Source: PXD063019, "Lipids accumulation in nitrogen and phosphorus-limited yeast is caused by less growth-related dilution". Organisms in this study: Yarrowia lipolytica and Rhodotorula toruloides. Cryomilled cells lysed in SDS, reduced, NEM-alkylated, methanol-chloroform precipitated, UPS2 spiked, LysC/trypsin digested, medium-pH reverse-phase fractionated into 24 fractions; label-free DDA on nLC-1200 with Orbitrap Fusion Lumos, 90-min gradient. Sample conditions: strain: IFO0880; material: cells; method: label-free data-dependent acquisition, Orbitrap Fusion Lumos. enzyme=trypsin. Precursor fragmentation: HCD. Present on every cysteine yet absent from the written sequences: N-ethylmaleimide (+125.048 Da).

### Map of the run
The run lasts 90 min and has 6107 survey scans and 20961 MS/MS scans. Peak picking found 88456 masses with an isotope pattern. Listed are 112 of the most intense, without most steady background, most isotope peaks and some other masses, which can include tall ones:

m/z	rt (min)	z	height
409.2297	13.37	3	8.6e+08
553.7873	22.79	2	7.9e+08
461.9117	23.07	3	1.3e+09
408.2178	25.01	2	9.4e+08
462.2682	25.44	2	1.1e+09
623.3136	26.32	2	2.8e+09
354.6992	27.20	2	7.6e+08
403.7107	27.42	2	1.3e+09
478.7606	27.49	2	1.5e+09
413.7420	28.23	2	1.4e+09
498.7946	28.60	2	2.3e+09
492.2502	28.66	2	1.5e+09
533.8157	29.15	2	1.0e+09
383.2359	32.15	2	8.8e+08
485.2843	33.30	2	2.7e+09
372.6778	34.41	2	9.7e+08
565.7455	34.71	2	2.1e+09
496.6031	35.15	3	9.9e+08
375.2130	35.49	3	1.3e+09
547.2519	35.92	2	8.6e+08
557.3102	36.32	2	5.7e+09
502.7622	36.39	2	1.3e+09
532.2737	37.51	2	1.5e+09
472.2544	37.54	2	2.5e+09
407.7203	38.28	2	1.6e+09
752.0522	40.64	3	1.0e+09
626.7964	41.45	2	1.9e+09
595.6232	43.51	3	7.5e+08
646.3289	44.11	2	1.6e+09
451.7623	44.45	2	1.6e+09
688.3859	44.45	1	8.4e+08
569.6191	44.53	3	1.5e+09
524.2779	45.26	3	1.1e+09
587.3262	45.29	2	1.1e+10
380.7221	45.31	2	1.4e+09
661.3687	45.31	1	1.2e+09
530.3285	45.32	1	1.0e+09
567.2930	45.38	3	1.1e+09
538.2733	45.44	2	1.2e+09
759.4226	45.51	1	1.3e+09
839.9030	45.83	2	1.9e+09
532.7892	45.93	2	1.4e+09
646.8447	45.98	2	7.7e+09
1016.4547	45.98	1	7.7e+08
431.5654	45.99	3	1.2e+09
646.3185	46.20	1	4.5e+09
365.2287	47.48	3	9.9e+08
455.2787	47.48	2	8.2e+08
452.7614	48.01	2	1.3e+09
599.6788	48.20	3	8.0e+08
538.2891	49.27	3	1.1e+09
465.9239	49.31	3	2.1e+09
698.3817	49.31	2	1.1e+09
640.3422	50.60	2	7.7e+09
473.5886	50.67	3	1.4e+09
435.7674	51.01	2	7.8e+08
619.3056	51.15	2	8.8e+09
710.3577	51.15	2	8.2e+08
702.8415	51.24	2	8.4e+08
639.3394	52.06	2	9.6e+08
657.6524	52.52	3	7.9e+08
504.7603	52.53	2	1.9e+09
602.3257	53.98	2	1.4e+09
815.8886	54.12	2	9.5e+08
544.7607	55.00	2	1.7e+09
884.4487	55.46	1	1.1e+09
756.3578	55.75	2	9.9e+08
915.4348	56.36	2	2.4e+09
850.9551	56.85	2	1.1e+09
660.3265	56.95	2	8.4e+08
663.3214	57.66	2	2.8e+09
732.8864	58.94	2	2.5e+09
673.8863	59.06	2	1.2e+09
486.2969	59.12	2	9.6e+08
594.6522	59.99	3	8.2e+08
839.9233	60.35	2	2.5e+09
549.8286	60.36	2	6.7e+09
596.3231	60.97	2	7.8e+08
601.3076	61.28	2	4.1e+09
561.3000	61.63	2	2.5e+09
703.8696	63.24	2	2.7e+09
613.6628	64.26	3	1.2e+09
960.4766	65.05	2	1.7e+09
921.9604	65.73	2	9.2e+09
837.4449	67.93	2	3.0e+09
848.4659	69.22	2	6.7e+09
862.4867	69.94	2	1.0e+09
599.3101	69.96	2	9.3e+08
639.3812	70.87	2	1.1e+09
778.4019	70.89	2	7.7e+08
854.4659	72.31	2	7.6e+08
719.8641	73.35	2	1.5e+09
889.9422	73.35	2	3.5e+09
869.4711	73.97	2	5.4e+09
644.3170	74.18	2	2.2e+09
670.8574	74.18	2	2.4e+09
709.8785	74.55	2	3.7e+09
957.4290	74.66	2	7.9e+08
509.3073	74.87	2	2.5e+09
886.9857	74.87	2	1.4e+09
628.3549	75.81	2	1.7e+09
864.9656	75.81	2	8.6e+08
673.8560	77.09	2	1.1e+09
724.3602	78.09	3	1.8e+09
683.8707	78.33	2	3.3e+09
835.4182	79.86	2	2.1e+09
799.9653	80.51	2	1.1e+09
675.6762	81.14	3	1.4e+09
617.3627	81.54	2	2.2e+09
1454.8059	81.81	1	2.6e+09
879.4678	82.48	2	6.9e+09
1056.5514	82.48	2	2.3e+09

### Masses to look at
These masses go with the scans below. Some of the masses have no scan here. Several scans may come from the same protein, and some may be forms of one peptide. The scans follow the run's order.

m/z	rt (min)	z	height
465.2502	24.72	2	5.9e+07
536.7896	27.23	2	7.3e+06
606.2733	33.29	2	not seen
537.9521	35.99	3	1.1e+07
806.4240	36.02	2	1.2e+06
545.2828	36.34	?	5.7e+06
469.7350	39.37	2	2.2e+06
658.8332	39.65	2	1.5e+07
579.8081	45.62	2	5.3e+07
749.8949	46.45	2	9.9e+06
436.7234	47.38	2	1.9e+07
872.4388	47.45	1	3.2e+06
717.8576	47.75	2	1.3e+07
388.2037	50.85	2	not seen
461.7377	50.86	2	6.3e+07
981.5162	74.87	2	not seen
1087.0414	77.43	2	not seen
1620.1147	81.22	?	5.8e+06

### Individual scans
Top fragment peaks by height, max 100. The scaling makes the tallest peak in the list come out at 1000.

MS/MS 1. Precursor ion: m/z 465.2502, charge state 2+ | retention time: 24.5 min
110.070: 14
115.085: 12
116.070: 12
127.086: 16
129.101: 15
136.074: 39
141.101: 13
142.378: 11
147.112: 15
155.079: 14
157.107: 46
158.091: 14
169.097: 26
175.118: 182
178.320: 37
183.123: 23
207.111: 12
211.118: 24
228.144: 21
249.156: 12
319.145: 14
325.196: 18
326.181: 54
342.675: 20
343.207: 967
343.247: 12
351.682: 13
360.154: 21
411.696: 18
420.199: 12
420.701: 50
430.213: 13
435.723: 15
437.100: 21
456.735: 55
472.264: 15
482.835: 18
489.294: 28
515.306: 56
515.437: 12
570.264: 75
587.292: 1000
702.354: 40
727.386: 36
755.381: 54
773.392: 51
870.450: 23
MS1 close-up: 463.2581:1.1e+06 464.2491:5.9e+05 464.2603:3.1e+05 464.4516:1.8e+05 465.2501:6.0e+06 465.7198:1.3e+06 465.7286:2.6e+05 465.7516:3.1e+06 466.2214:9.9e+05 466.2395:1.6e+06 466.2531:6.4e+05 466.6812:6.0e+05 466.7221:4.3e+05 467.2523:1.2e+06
Peptide candidates:
1) RAPFDPAR - near certain
Annotation:
141.101 → AP-CO internal
157.107 → y1-H2O+
158.091 → y1-NH3+
169.097 → AP internal
175.118 → y1+
211.118 → b2-NH3+
228.144 → b2+
325.196 → b3+
326.181 → y3-NH3+
342.675 → b6++
343.207 → y3+
351.682 → y6++
360.154 → PFD internal
456.735 → precursor-NH3++
472.264 → b4+
570.264 → b5-NH3+
587.292 → b5+
702.354 → y6+
727.386 → a7+
755.381 → b7+
773.392 → y7+

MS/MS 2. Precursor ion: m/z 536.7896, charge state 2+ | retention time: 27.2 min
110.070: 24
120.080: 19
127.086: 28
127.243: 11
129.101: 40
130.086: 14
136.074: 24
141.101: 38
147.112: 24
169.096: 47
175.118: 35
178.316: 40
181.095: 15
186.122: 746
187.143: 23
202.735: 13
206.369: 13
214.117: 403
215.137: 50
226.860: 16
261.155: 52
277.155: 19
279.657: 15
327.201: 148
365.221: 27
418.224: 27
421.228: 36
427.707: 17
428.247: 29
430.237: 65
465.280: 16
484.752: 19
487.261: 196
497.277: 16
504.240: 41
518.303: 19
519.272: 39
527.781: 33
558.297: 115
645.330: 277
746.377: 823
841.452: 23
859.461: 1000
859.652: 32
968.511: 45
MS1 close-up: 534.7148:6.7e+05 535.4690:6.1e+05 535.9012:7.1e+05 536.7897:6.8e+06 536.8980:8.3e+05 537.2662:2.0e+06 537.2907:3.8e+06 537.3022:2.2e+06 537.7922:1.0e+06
Peptide candidates:
1) NVITSAGGPTR - near certain
Annotation:
175.118 → y1+
186.122 → a2+
187.143 → IT-CO internal
214.117 → b2+
215.137 → IT internal
327.201 → b3+
421.228 → y9-H2O++
428.247 → b4+
430.237 → y4+
487.261 → y5+
527.781 → precursor-H2O++
558.297 → y6+
645.330 → y7+
746.377 → y8+
841.452 → y9-H2O+
859.461 → y9+

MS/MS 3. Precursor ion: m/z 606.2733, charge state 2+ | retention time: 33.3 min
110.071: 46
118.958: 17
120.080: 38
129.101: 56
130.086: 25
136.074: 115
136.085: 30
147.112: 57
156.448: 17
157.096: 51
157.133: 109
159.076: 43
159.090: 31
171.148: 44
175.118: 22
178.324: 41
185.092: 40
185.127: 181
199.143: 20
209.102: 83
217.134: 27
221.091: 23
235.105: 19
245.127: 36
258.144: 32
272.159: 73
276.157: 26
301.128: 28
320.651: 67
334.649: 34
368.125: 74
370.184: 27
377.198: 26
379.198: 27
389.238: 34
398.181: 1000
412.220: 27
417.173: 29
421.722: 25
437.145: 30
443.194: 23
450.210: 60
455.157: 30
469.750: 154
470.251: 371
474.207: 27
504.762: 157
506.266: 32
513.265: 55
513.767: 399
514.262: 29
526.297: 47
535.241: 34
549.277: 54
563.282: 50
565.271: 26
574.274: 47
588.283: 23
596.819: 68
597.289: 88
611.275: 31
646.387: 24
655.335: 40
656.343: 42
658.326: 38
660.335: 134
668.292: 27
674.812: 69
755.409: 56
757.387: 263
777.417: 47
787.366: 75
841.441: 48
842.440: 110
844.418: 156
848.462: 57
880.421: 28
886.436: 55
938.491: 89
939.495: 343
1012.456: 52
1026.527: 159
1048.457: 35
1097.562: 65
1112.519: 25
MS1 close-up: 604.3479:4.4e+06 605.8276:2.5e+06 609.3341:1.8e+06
Peptide candidates:
1) YGM(ox)SPPPGFDK - near certain
Annotation:
120.080 → immonium F
129.101 → y1-H2O+
130.086 → y1-NH3+
136.074 → immonium Y
147.112 → y1+
221.091 → b2+
368.125 → b3+
379.198 → y7++
437.145 → b4-H2O+
455.157 → b4+
563.282 → y5+
574.274 → precursor-CH4SO++
660.335 → y6+
757.387 → y7+
844.418 → y8+
1048.457 → y10+
Probable co-eluting peptide: LASPSVEHLEK (2+), giving b2+ 185.127, b3+ 272.159, y2+ 276.157, y3+ 389.238, y4+ 526.297, y5+ 655.335, y7+ 841.441, y8+ 938.491

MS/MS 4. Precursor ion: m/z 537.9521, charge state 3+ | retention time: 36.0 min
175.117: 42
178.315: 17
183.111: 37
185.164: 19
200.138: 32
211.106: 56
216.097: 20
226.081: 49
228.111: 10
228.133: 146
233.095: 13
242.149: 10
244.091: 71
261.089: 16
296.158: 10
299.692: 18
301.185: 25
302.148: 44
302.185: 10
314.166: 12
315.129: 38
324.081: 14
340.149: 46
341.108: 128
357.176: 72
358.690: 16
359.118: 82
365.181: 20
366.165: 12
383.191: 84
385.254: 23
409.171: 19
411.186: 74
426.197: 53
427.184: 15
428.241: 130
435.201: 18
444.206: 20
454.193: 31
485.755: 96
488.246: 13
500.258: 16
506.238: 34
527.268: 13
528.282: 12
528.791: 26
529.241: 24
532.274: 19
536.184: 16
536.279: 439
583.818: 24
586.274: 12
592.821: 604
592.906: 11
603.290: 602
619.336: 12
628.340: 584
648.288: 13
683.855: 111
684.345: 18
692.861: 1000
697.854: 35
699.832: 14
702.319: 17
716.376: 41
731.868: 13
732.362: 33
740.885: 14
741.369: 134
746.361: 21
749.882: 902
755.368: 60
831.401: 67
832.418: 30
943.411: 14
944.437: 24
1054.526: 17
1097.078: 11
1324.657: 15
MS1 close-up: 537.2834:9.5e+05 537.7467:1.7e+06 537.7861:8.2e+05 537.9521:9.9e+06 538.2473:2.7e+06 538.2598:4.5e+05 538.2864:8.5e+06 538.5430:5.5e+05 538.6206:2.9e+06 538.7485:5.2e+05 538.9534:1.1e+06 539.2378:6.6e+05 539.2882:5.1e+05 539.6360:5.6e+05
Peptide candidates:
1) INEALTDQEGRPLR - near certain
Annotation:
175.117 → y1+
200.138 → a2+
211.106 → b2-NH3+
216.097 → NE-CO internal
226.081 → NE-H2O internal
228.133 → b2+
244.091 → NE internal
299.692 → y5++
315.129 → NEA internal
340.149 → b3-NH3+
357.176 → b3+
385.254 → y3+
411.186 → b4-NH3+
428.241 → y7++
485.755 → y8++
500.258 → y13+++
532.274 → precursor-NH3+++
536.279 → y9++
583.818 → y10-H2O++
592.821 → y10++
619.336 → y11-H2O++
628.340 → y11++
683.855 → y12-H2O++
684.345 → y12-NH3++
692.861 → y12++
741.369 → y13-NH3++
749.882 → y13++
1054.526 → y9-NH3+
1324.657 → b12+

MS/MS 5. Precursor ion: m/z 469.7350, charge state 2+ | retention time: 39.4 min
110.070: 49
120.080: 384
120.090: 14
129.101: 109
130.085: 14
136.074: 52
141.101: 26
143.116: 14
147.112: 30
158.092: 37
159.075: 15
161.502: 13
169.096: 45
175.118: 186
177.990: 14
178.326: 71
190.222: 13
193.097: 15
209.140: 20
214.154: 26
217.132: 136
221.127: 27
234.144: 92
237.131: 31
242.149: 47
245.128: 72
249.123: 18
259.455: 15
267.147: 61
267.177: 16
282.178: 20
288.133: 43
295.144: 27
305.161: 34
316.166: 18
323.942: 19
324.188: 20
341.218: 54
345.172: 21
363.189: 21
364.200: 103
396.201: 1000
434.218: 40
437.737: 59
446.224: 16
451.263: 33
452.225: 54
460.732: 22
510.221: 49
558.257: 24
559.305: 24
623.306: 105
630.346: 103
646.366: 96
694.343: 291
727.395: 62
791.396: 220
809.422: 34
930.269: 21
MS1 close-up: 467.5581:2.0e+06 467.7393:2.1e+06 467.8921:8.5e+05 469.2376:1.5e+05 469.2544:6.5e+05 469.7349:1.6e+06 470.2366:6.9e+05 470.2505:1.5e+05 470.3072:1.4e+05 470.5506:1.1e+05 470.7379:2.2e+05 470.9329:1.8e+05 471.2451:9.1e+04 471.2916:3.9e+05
Peptide candidates:
1) FPALM(ox)ESK - near certain
Annotation:
120.080 → immonium F
129.101 → y1-H2O+
130.085 → y1-NH3+
141.101 → PA-CO internal
147.112 → y1+
169.096 → PA internal
217.132 → a2+
234.144 → y2+
245.128 → b2+
282.178 → PAL internal
316.166 → b3+
363.189 → y3+
364.200 → y7-CH4SO++
396.201 → y7++
437.737 → precursor-CH4SO++
446.224 → y4-CH4SO+
460.732 → precursor-H2O++
510.221 → y4+
558.257 → PALM(ox)E internal
559.305 → y5-CH4SO+
623.306 → y5+
630.346 → y6-CH4SO+
694.343 → y6+
727.395 → y7-CH4SO+
791.396 → y7+

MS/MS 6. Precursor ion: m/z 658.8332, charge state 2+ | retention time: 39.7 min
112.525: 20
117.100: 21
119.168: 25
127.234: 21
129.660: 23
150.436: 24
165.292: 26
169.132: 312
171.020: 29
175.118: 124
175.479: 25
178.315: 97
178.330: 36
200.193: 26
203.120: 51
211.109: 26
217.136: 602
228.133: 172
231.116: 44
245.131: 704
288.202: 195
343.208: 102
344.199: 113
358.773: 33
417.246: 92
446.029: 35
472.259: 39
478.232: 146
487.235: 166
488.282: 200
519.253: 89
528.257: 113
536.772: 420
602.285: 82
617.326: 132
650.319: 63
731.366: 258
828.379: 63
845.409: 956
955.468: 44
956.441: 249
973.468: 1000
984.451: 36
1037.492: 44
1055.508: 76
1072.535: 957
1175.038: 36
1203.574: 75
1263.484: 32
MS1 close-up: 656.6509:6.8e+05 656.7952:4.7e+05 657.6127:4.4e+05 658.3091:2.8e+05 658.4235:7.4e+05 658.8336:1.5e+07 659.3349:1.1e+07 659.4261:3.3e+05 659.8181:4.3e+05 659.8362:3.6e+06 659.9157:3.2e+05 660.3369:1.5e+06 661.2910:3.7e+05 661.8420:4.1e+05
Peptide candidates:
1) LMVQNNEAELR - near certain
Annotation:
175.118 → y1+
203.120 → MV-CO internal
217.136 → a2+
228.133 → VQ internal
231.116 → MV internal
245.131 → b2+
288.202 → y2+
344.199 → b3+
417.246 → y3+
472.259 → b4+
478.232 → y8-H2O++
487.235 → y8++
488.282 → y4+
528.257 → y9-NH3++
536.772 → y9++
602.285 → y10++
617.326 → y5+
650.319 → precursor-NH3++
731.366 → y6+
828.379 → y7-NH3+
845.409 → y7+
956.441 → y8-NH3+
973.468 → y8+
1055.508 → y9-NH3+
1072.535 → y9+
1203.574 → y10+

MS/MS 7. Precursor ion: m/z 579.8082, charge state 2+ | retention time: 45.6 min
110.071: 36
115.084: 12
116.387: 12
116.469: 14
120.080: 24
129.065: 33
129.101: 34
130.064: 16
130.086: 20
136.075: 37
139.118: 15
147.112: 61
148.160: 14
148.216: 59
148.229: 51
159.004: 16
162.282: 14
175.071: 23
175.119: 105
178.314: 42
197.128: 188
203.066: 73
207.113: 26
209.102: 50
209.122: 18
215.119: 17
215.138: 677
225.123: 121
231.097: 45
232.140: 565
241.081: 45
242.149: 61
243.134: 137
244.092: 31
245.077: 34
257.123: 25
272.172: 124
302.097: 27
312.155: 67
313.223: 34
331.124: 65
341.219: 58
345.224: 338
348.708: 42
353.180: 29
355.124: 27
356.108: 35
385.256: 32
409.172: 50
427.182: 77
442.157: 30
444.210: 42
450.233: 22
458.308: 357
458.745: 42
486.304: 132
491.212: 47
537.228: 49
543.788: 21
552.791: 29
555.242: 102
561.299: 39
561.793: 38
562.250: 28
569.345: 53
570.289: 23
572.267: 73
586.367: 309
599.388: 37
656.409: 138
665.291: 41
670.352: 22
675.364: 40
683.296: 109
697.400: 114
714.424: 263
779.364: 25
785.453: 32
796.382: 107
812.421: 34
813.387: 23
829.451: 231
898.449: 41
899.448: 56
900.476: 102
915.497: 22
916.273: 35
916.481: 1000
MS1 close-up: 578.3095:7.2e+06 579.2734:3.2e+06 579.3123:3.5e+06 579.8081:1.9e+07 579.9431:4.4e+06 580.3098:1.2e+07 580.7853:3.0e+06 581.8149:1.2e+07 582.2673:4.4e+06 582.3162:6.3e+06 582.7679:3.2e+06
Peptide candidates:
1) ELSDQQLLGR - near certain
Annotation:
175.071 → SD-CO internal
175.119 → y1+
203.066 → SD internal
215.138 → a2+
225.123 → b2-H2O+
232.140 → y2+
242.149 → QL internal
243.134 → b2+
244.092 → DQ internal
257.123 → QQ internal
312.155 → b3-H2O+
331.124 → SDQ internal
345.224 → y3+
427.182 → b4-H2O+
444.210 → LSDQ internal
450.233 → y8-NH3++
458.308 → y4+
458.745 → y8++
555.242 → b5-H2O+
569.345 → y5-NH3+
586.367 → y5+
683.296 → b6-H2O+
697.400 → y6-NH3+
714.424 → y6+
796.382 → b7-H2O+
812.421 → y7-NH3+
829.451 → y7+
899.448 → y8-NH3+
916.481 → y8+

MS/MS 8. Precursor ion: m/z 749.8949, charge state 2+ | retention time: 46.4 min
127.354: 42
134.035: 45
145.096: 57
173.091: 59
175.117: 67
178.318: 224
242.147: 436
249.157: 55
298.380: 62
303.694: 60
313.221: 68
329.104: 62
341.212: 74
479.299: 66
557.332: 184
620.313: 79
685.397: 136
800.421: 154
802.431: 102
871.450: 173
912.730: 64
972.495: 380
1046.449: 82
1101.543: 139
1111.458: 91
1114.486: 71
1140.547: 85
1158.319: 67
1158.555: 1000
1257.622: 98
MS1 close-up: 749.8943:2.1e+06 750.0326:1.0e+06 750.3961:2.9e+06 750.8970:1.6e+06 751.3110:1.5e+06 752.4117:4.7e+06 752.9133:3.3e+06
Peptide candidates:
1) GALVGETADQPLTAR - near certain
Annotation:
145.096 → TA-CO internal
173.091 → TA internal
175.117 → y1+
242.147 → b3+
313.221 → a4+
341.212 → b4+
557.332 → y5+
620.313 → y12-H2O++
685.397 → y6+
800.421 → y7+
871.450 → y8+
972.495 → y9+
1101.543 → y10+
1140.547 → y11-H2O+
1158.555 → y11+
1257.622 → y12+

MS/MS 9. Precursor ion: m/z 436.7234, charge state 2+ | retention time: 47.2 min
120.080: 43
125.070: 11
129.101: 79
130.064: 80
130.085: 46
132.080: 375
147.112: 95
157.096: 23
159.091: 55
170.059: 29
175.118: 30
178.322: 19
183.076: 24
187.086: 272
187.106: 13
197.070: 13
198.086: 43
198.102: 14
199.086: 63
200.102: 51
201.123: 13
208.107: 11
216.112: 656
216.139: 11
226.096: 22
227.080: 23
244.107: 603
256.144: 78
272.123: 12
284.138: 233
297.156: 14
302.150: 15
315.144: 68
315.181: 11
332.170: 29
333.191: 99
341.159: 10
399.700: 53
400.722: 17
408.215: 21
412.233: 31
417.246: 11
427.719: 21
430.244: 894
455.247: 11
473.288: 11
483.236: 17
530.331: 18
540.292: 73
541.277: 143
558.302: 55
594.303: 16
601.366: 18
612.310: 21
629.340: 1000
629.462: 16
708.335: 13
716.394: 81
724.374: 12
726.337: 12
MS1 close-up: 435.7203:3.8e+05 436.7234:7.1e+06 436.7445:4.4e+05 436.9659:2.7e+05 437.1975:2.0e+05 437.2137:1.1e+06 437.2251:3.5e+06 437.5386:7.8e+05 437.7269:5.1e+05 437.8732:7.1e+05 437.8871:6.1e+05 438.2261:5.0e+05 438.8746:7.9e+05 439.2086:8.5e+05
Peptide candidates:
1) GWAQPWK - near certain
Annotation:
129.101 → y1-H2O+
130.085 → y1-NH3+
147.112 → y1+
159.091 → immonium W
200.102 → AQ internal
216.112 → a2+
226.096 → b2-H2O+
244.107 → b2+
256.144 → PW-CO internal
284.138 → PW internal
297.156 → AQP internal
315.144 → b3+
315.181 → y2-H2O+
333.191 → y2+
399.700 → y6-NH3++
408.215 → y6++
412.233 → y3-H2O+
427.719 → precursor-H2O++
430.244 → y3+
483.236 → WAQP internal
540.292 → y4-H2O+
541.277 → y4-NH3+
558.302 → y4+
612.310 → y5-NH3+
629.340 → y5+
726.337 → b6+

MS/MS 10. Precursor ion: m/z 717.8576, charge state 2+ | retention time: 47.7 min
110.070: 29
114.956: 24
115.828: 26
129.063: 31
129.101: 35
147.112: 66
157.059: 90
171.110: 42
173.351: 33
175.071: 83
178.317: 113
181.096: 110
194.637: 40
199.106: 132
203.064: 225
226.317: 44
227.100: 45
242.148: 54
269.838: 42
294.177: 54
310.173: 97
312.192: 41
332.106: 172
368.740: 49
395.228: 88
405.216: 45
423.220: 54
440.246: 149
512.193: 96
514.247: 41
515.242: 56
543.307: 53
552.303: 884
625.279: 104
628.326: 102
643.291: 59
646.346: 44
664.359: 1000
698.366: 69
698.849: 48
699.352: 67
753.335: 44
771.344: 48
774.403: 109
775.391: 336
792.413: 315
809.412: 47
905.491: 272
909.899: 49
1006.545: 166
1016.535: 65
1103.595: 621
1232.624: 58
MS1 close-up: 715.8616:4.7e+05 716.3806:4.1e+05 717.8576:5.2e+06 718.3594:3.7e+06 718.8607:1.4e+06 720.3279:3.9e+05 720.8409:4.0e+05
Peptide candidates:
1) SDEPTIQPGSIYK - near certain
Annotation:
129.101 → y1-H2O+
147.112 → y1+
171.110 → PT-CO internal
175.071 → a2+
181.096 → PT-H2O internal
199.106 → PT internal
203.064 → b2+
227.100 → EP internal
242.148 → IQ internal
310.173 → y2+
332.106 → b3+
440.246 → PTIQ internal
512.193 → b5-H2O+
552.303 → y10++
625.279 → b6-H2O+
643.291 → b6+
646.346 → y6-H2O+
664.359 → y6+
753.335 → b7-H2O+
771.344 → b7+
774.403 → y7-H2O+
775.391 → y7-NH3+
792.413 → y7+
905.491 → y8+
1006.545 → y9+
1103.595 → y10+

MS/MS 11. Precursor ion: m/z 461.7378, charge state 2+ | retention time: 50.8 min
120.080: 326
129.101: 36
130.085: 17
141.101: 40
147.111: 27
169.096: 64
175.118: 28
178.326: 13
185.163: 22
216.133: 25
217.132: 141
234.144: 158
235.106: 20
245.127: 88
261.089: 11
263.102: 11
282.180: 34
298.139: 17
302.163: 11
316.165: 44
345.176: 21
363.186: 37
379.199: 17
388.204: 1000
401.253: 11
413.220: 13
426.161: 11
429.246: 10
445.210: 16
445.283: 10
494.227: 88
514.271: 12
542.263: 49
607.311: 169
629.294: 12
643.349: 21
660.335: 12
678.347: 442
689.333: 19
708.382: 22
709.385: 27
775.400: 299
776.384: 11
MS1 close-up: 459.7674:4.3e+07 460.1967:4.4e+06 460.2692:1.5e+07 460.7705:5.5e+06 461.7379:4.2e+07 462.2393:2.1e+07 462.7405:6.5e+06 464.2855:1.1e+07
Relative to scan 5, this peptide measures about 15.99 Da lighter. The peaks in common include that scan's b2+, b3+, y1+, y2+ and y3+. Moved by the same mass, divided by the ion's charge: that scan's y4+ to 494.227, y5+ to 607.311, y6+ to 678.347, y7+ to 775.400, y7++ to 388.204.
Peptide candidates:
1) FPALMESK - near certain
Annotation:
120.080 → immonium F
129.101 → y1-H2O+
130.085 → y1-NH3+
141.101 → PA-CO internal
147.111 → y1+
169.096 → PA internal
216.133 → y2-H2O+
217.132 → a2+
234.144 → y2+
245.127 → b2+
261.089 → ME internal
282.180 → PAL internal
316.165 → b3+
345.176 → y3-H2O+
363.186 → y3+
379.199 → y7-H2O++
388.204 → y7++
401.253 → a4+
413.220 → PALM internal
429.246 → b4+
445.210 → ALME internal
494.227 → y4+
542.263 → PALME internal
607.311 → y5+
629.294 → PALMES internal
660.335 → y6-H2O+
678.347 → y6+
689.333 → b6+
775.400 → y7+

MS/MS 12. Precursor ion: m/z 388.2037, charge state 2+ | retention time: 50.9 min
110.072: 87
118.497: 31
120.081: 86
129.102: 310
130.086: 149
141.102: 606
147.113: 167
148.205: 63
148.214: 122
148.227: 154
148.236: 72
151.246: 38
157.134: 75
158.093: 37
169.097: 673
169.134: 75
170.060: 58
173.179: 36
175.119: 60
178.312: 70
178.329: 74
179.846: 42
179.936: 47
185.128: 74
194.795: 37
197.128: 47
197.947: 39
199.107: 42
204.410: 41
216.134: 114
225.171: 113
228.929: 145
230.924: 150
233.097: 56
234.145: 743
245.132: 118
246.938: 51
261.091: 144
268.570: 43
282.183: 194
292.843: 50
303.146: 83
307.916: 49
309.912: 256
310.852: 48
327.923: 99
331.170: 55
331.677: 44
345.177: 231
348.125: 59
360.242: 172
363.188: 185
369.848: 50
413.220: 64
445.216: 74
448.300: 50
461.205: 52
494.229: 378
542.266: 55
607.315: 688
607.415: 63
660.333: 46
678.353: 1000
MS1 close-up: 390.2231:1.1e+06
Compared with scan 11, this peptide measures about 147.07 Da lighter. Recurring here: that scan's y1+, y2+, y3+, y4+, y5+ and y6+. Shifted by that mass: scan 11's b3+ to 169.097 (b2+ here), b4+ to 282.183 (b3+ here), b6+ to 542.266 (b5+ here).
Peptide candidates:
1) PALMESK - near certain
Annotation:
129.102 → y1-H2O+
130.086 → y1-NH3+
141.102 → a2+
147.113 → y1+
157.134 → AL-CO internal
169.097 → b2+
185.128 → AL internal
216.134 → y2-H2O+
233.097 → ME-CO internal
234.145 → y2+
245.132 → LM internal
261.091 → ME internal
282.183 → b3+
331.170 → y6-NH3++
345.177 → y3-H2O+
348.125 → MES internal
363.188 → y3+
413.220 → b4+
445.216 → ALME internal
461.205 → LMES internal
494.229 → y4+
542.266 → b5+
607.315 → y5+
660.333 → y6-H2O+
678.353 → y6+

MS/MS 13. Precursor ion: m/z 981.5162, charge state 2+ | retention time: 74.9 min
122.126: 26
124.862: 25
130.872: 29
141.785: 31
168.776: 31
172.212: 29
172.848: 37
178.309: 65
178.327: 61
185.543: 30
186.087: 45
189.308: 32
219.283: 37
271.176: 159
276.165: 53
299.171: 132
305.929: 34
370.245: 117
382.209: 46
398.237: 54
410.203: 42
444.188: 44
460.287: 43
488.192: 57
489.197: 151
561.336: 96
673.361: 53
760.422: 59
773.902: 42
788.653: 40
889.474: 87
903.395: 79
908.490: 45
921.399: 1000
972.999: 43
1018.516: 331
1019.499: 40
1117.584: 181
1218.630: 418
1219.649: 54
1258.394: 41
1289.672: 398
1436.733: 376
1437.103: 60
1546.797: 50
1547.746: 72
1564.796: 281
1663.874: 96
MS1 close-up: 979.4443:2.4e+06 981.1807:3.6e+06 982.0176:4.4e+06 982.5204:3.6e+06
Peptide candidates:
1) GAGIVQFATVEEAQTAITR - near certain
Annotation:
186.087 → b3+
271.176 → a4+
276.165 → y2+
299.171 → b4+
370.245 → a5+
398.237 → b5+
460.287 → y4+
561.336 → y5+
673.361 → b7+
760.422 → y7+
773.902 → y14-H2O++
889.474 → y8+
908.490 → y17-H2O++
972.999 → precursor-NH3++
1018.516 → y9+
1117.584 → y10+
1218.630 → y11+
1289.672 → y12+
1436.733 → y13+
1546.797 → y14-H2O+
1564.796 → y14+
1663.874 → y15+

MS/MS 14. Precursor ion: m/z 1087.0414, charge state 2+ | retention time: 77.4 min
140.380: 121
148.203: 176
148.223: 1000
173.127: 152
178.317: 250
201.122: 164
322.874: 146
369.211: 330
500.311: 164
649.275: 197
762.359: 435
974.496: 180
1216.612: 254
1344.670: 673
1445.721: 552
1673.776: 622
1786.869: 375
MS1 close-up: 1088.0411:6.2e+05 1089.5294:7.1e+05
Peptide candidates:
1) TVSVLCTGANQLVLEESER - near certain
Annotation:
173.127 → a2+
201.122 → b2+
369.211 → b4-H2O+
500.311 → b5+
649.275 → y5+
762.359 → y6+
1216.612 → y10+
1344.670 → y12+
1445.721 → y13+
1673.776 → y14+
1786.869 → y15+

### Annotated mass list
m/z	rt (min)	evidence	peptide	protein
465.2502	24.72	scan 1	RAPFDPAR	RRM domain-containing protein (A0A2T0AF58)
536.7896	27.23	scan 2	NVITSAGGPTR	T-complex protein 1 subunit delta (A0A0K3CG38)
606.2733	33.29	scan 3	YGM(ox)SPPPGFDK	Capsular associated protein (A0A0K3CCT8)
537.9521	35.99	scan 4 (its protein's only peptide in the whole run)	INEALTDQEGRPLR	Peptidyl-prolyl cis-trans isomerase (A0A061AK44) (rests on one peptide)
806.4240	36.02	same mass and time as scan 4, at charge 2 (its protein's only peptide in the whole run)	INEALTDQEGRPLR	Peptidyl-prolyl cis-trans isomerase (A0A061AK44) (rests on one peptide)
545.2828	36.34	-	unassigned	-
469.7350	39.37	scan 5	FPALM(ox)ESK	Capsular associated protein (A0A0K3CCT8)
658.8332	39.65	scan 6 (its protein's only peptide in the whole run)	LMVQNNEAELR	Prephenate dehydrogenase (A0A2T0A626) (rests on one peptide)
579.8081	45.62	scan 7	ELSDQQLLGR	RRM domain-containing protein (A0A2T0AF58)
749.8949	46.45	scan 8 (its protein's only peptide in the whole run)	GALVGETADQPLTAR	S-adenosyl-L-methionine-dependent methyltransferase (A0A0K3CKT3) (rests on one peptide)
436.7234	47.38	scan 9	GWAQPWK	Capsular associated protein (A0A0K3CCT8)
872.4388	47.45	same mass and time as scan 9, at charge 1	GWAQPWK	Capsular associated protein (A0A0K3CCT8)
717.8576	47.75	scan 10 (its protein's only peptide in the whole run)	SDEPTIQPGSIYK	Enoyl reductase (ER) domain-containing protein (A0A0K3CPT9) (rests on one peptide)
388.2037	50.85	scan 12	PALMESK	Capsular associated protein (A0A0K3CCT8)
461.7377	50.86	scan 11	FPALMESK	Capsular associated protein (A0A0K3CCT8)
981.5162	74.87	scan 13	GAGIVQFATVEEAQTAITR	RRM domain-containing protein (A0A2T0AF58)
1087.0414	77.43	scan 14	TVSVLCTGANQLVLEESER	T-complex protein 1 subunit delta (A0A0K3CG38)
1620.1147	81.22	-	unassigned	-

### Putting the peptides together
- Scans 1, 7 and 13: 3 peptides of RRM domain-containing protein (AAT19DRAFT_12053, A0A2T0AF58). These scans cover residues 96-103, 182-191 and 451-469 of its 520 residues.
- Scans 2 and 14: 2 peptides of T-complex protein 1 subunit delta (FGENESH: predicted gene_7.144, A0A0K3CG38). These scans cover residues 230-240 and 385-403 of its 539 residues.
- Scans 3, 5, 9, 11 and 12: 4 peptides of Capsular associated protein (FGENESH: predicted gene_6.352, A0A0K3CCT8). These scans cover residues 197-207, 617-624 and 639-645 of its 755 residues.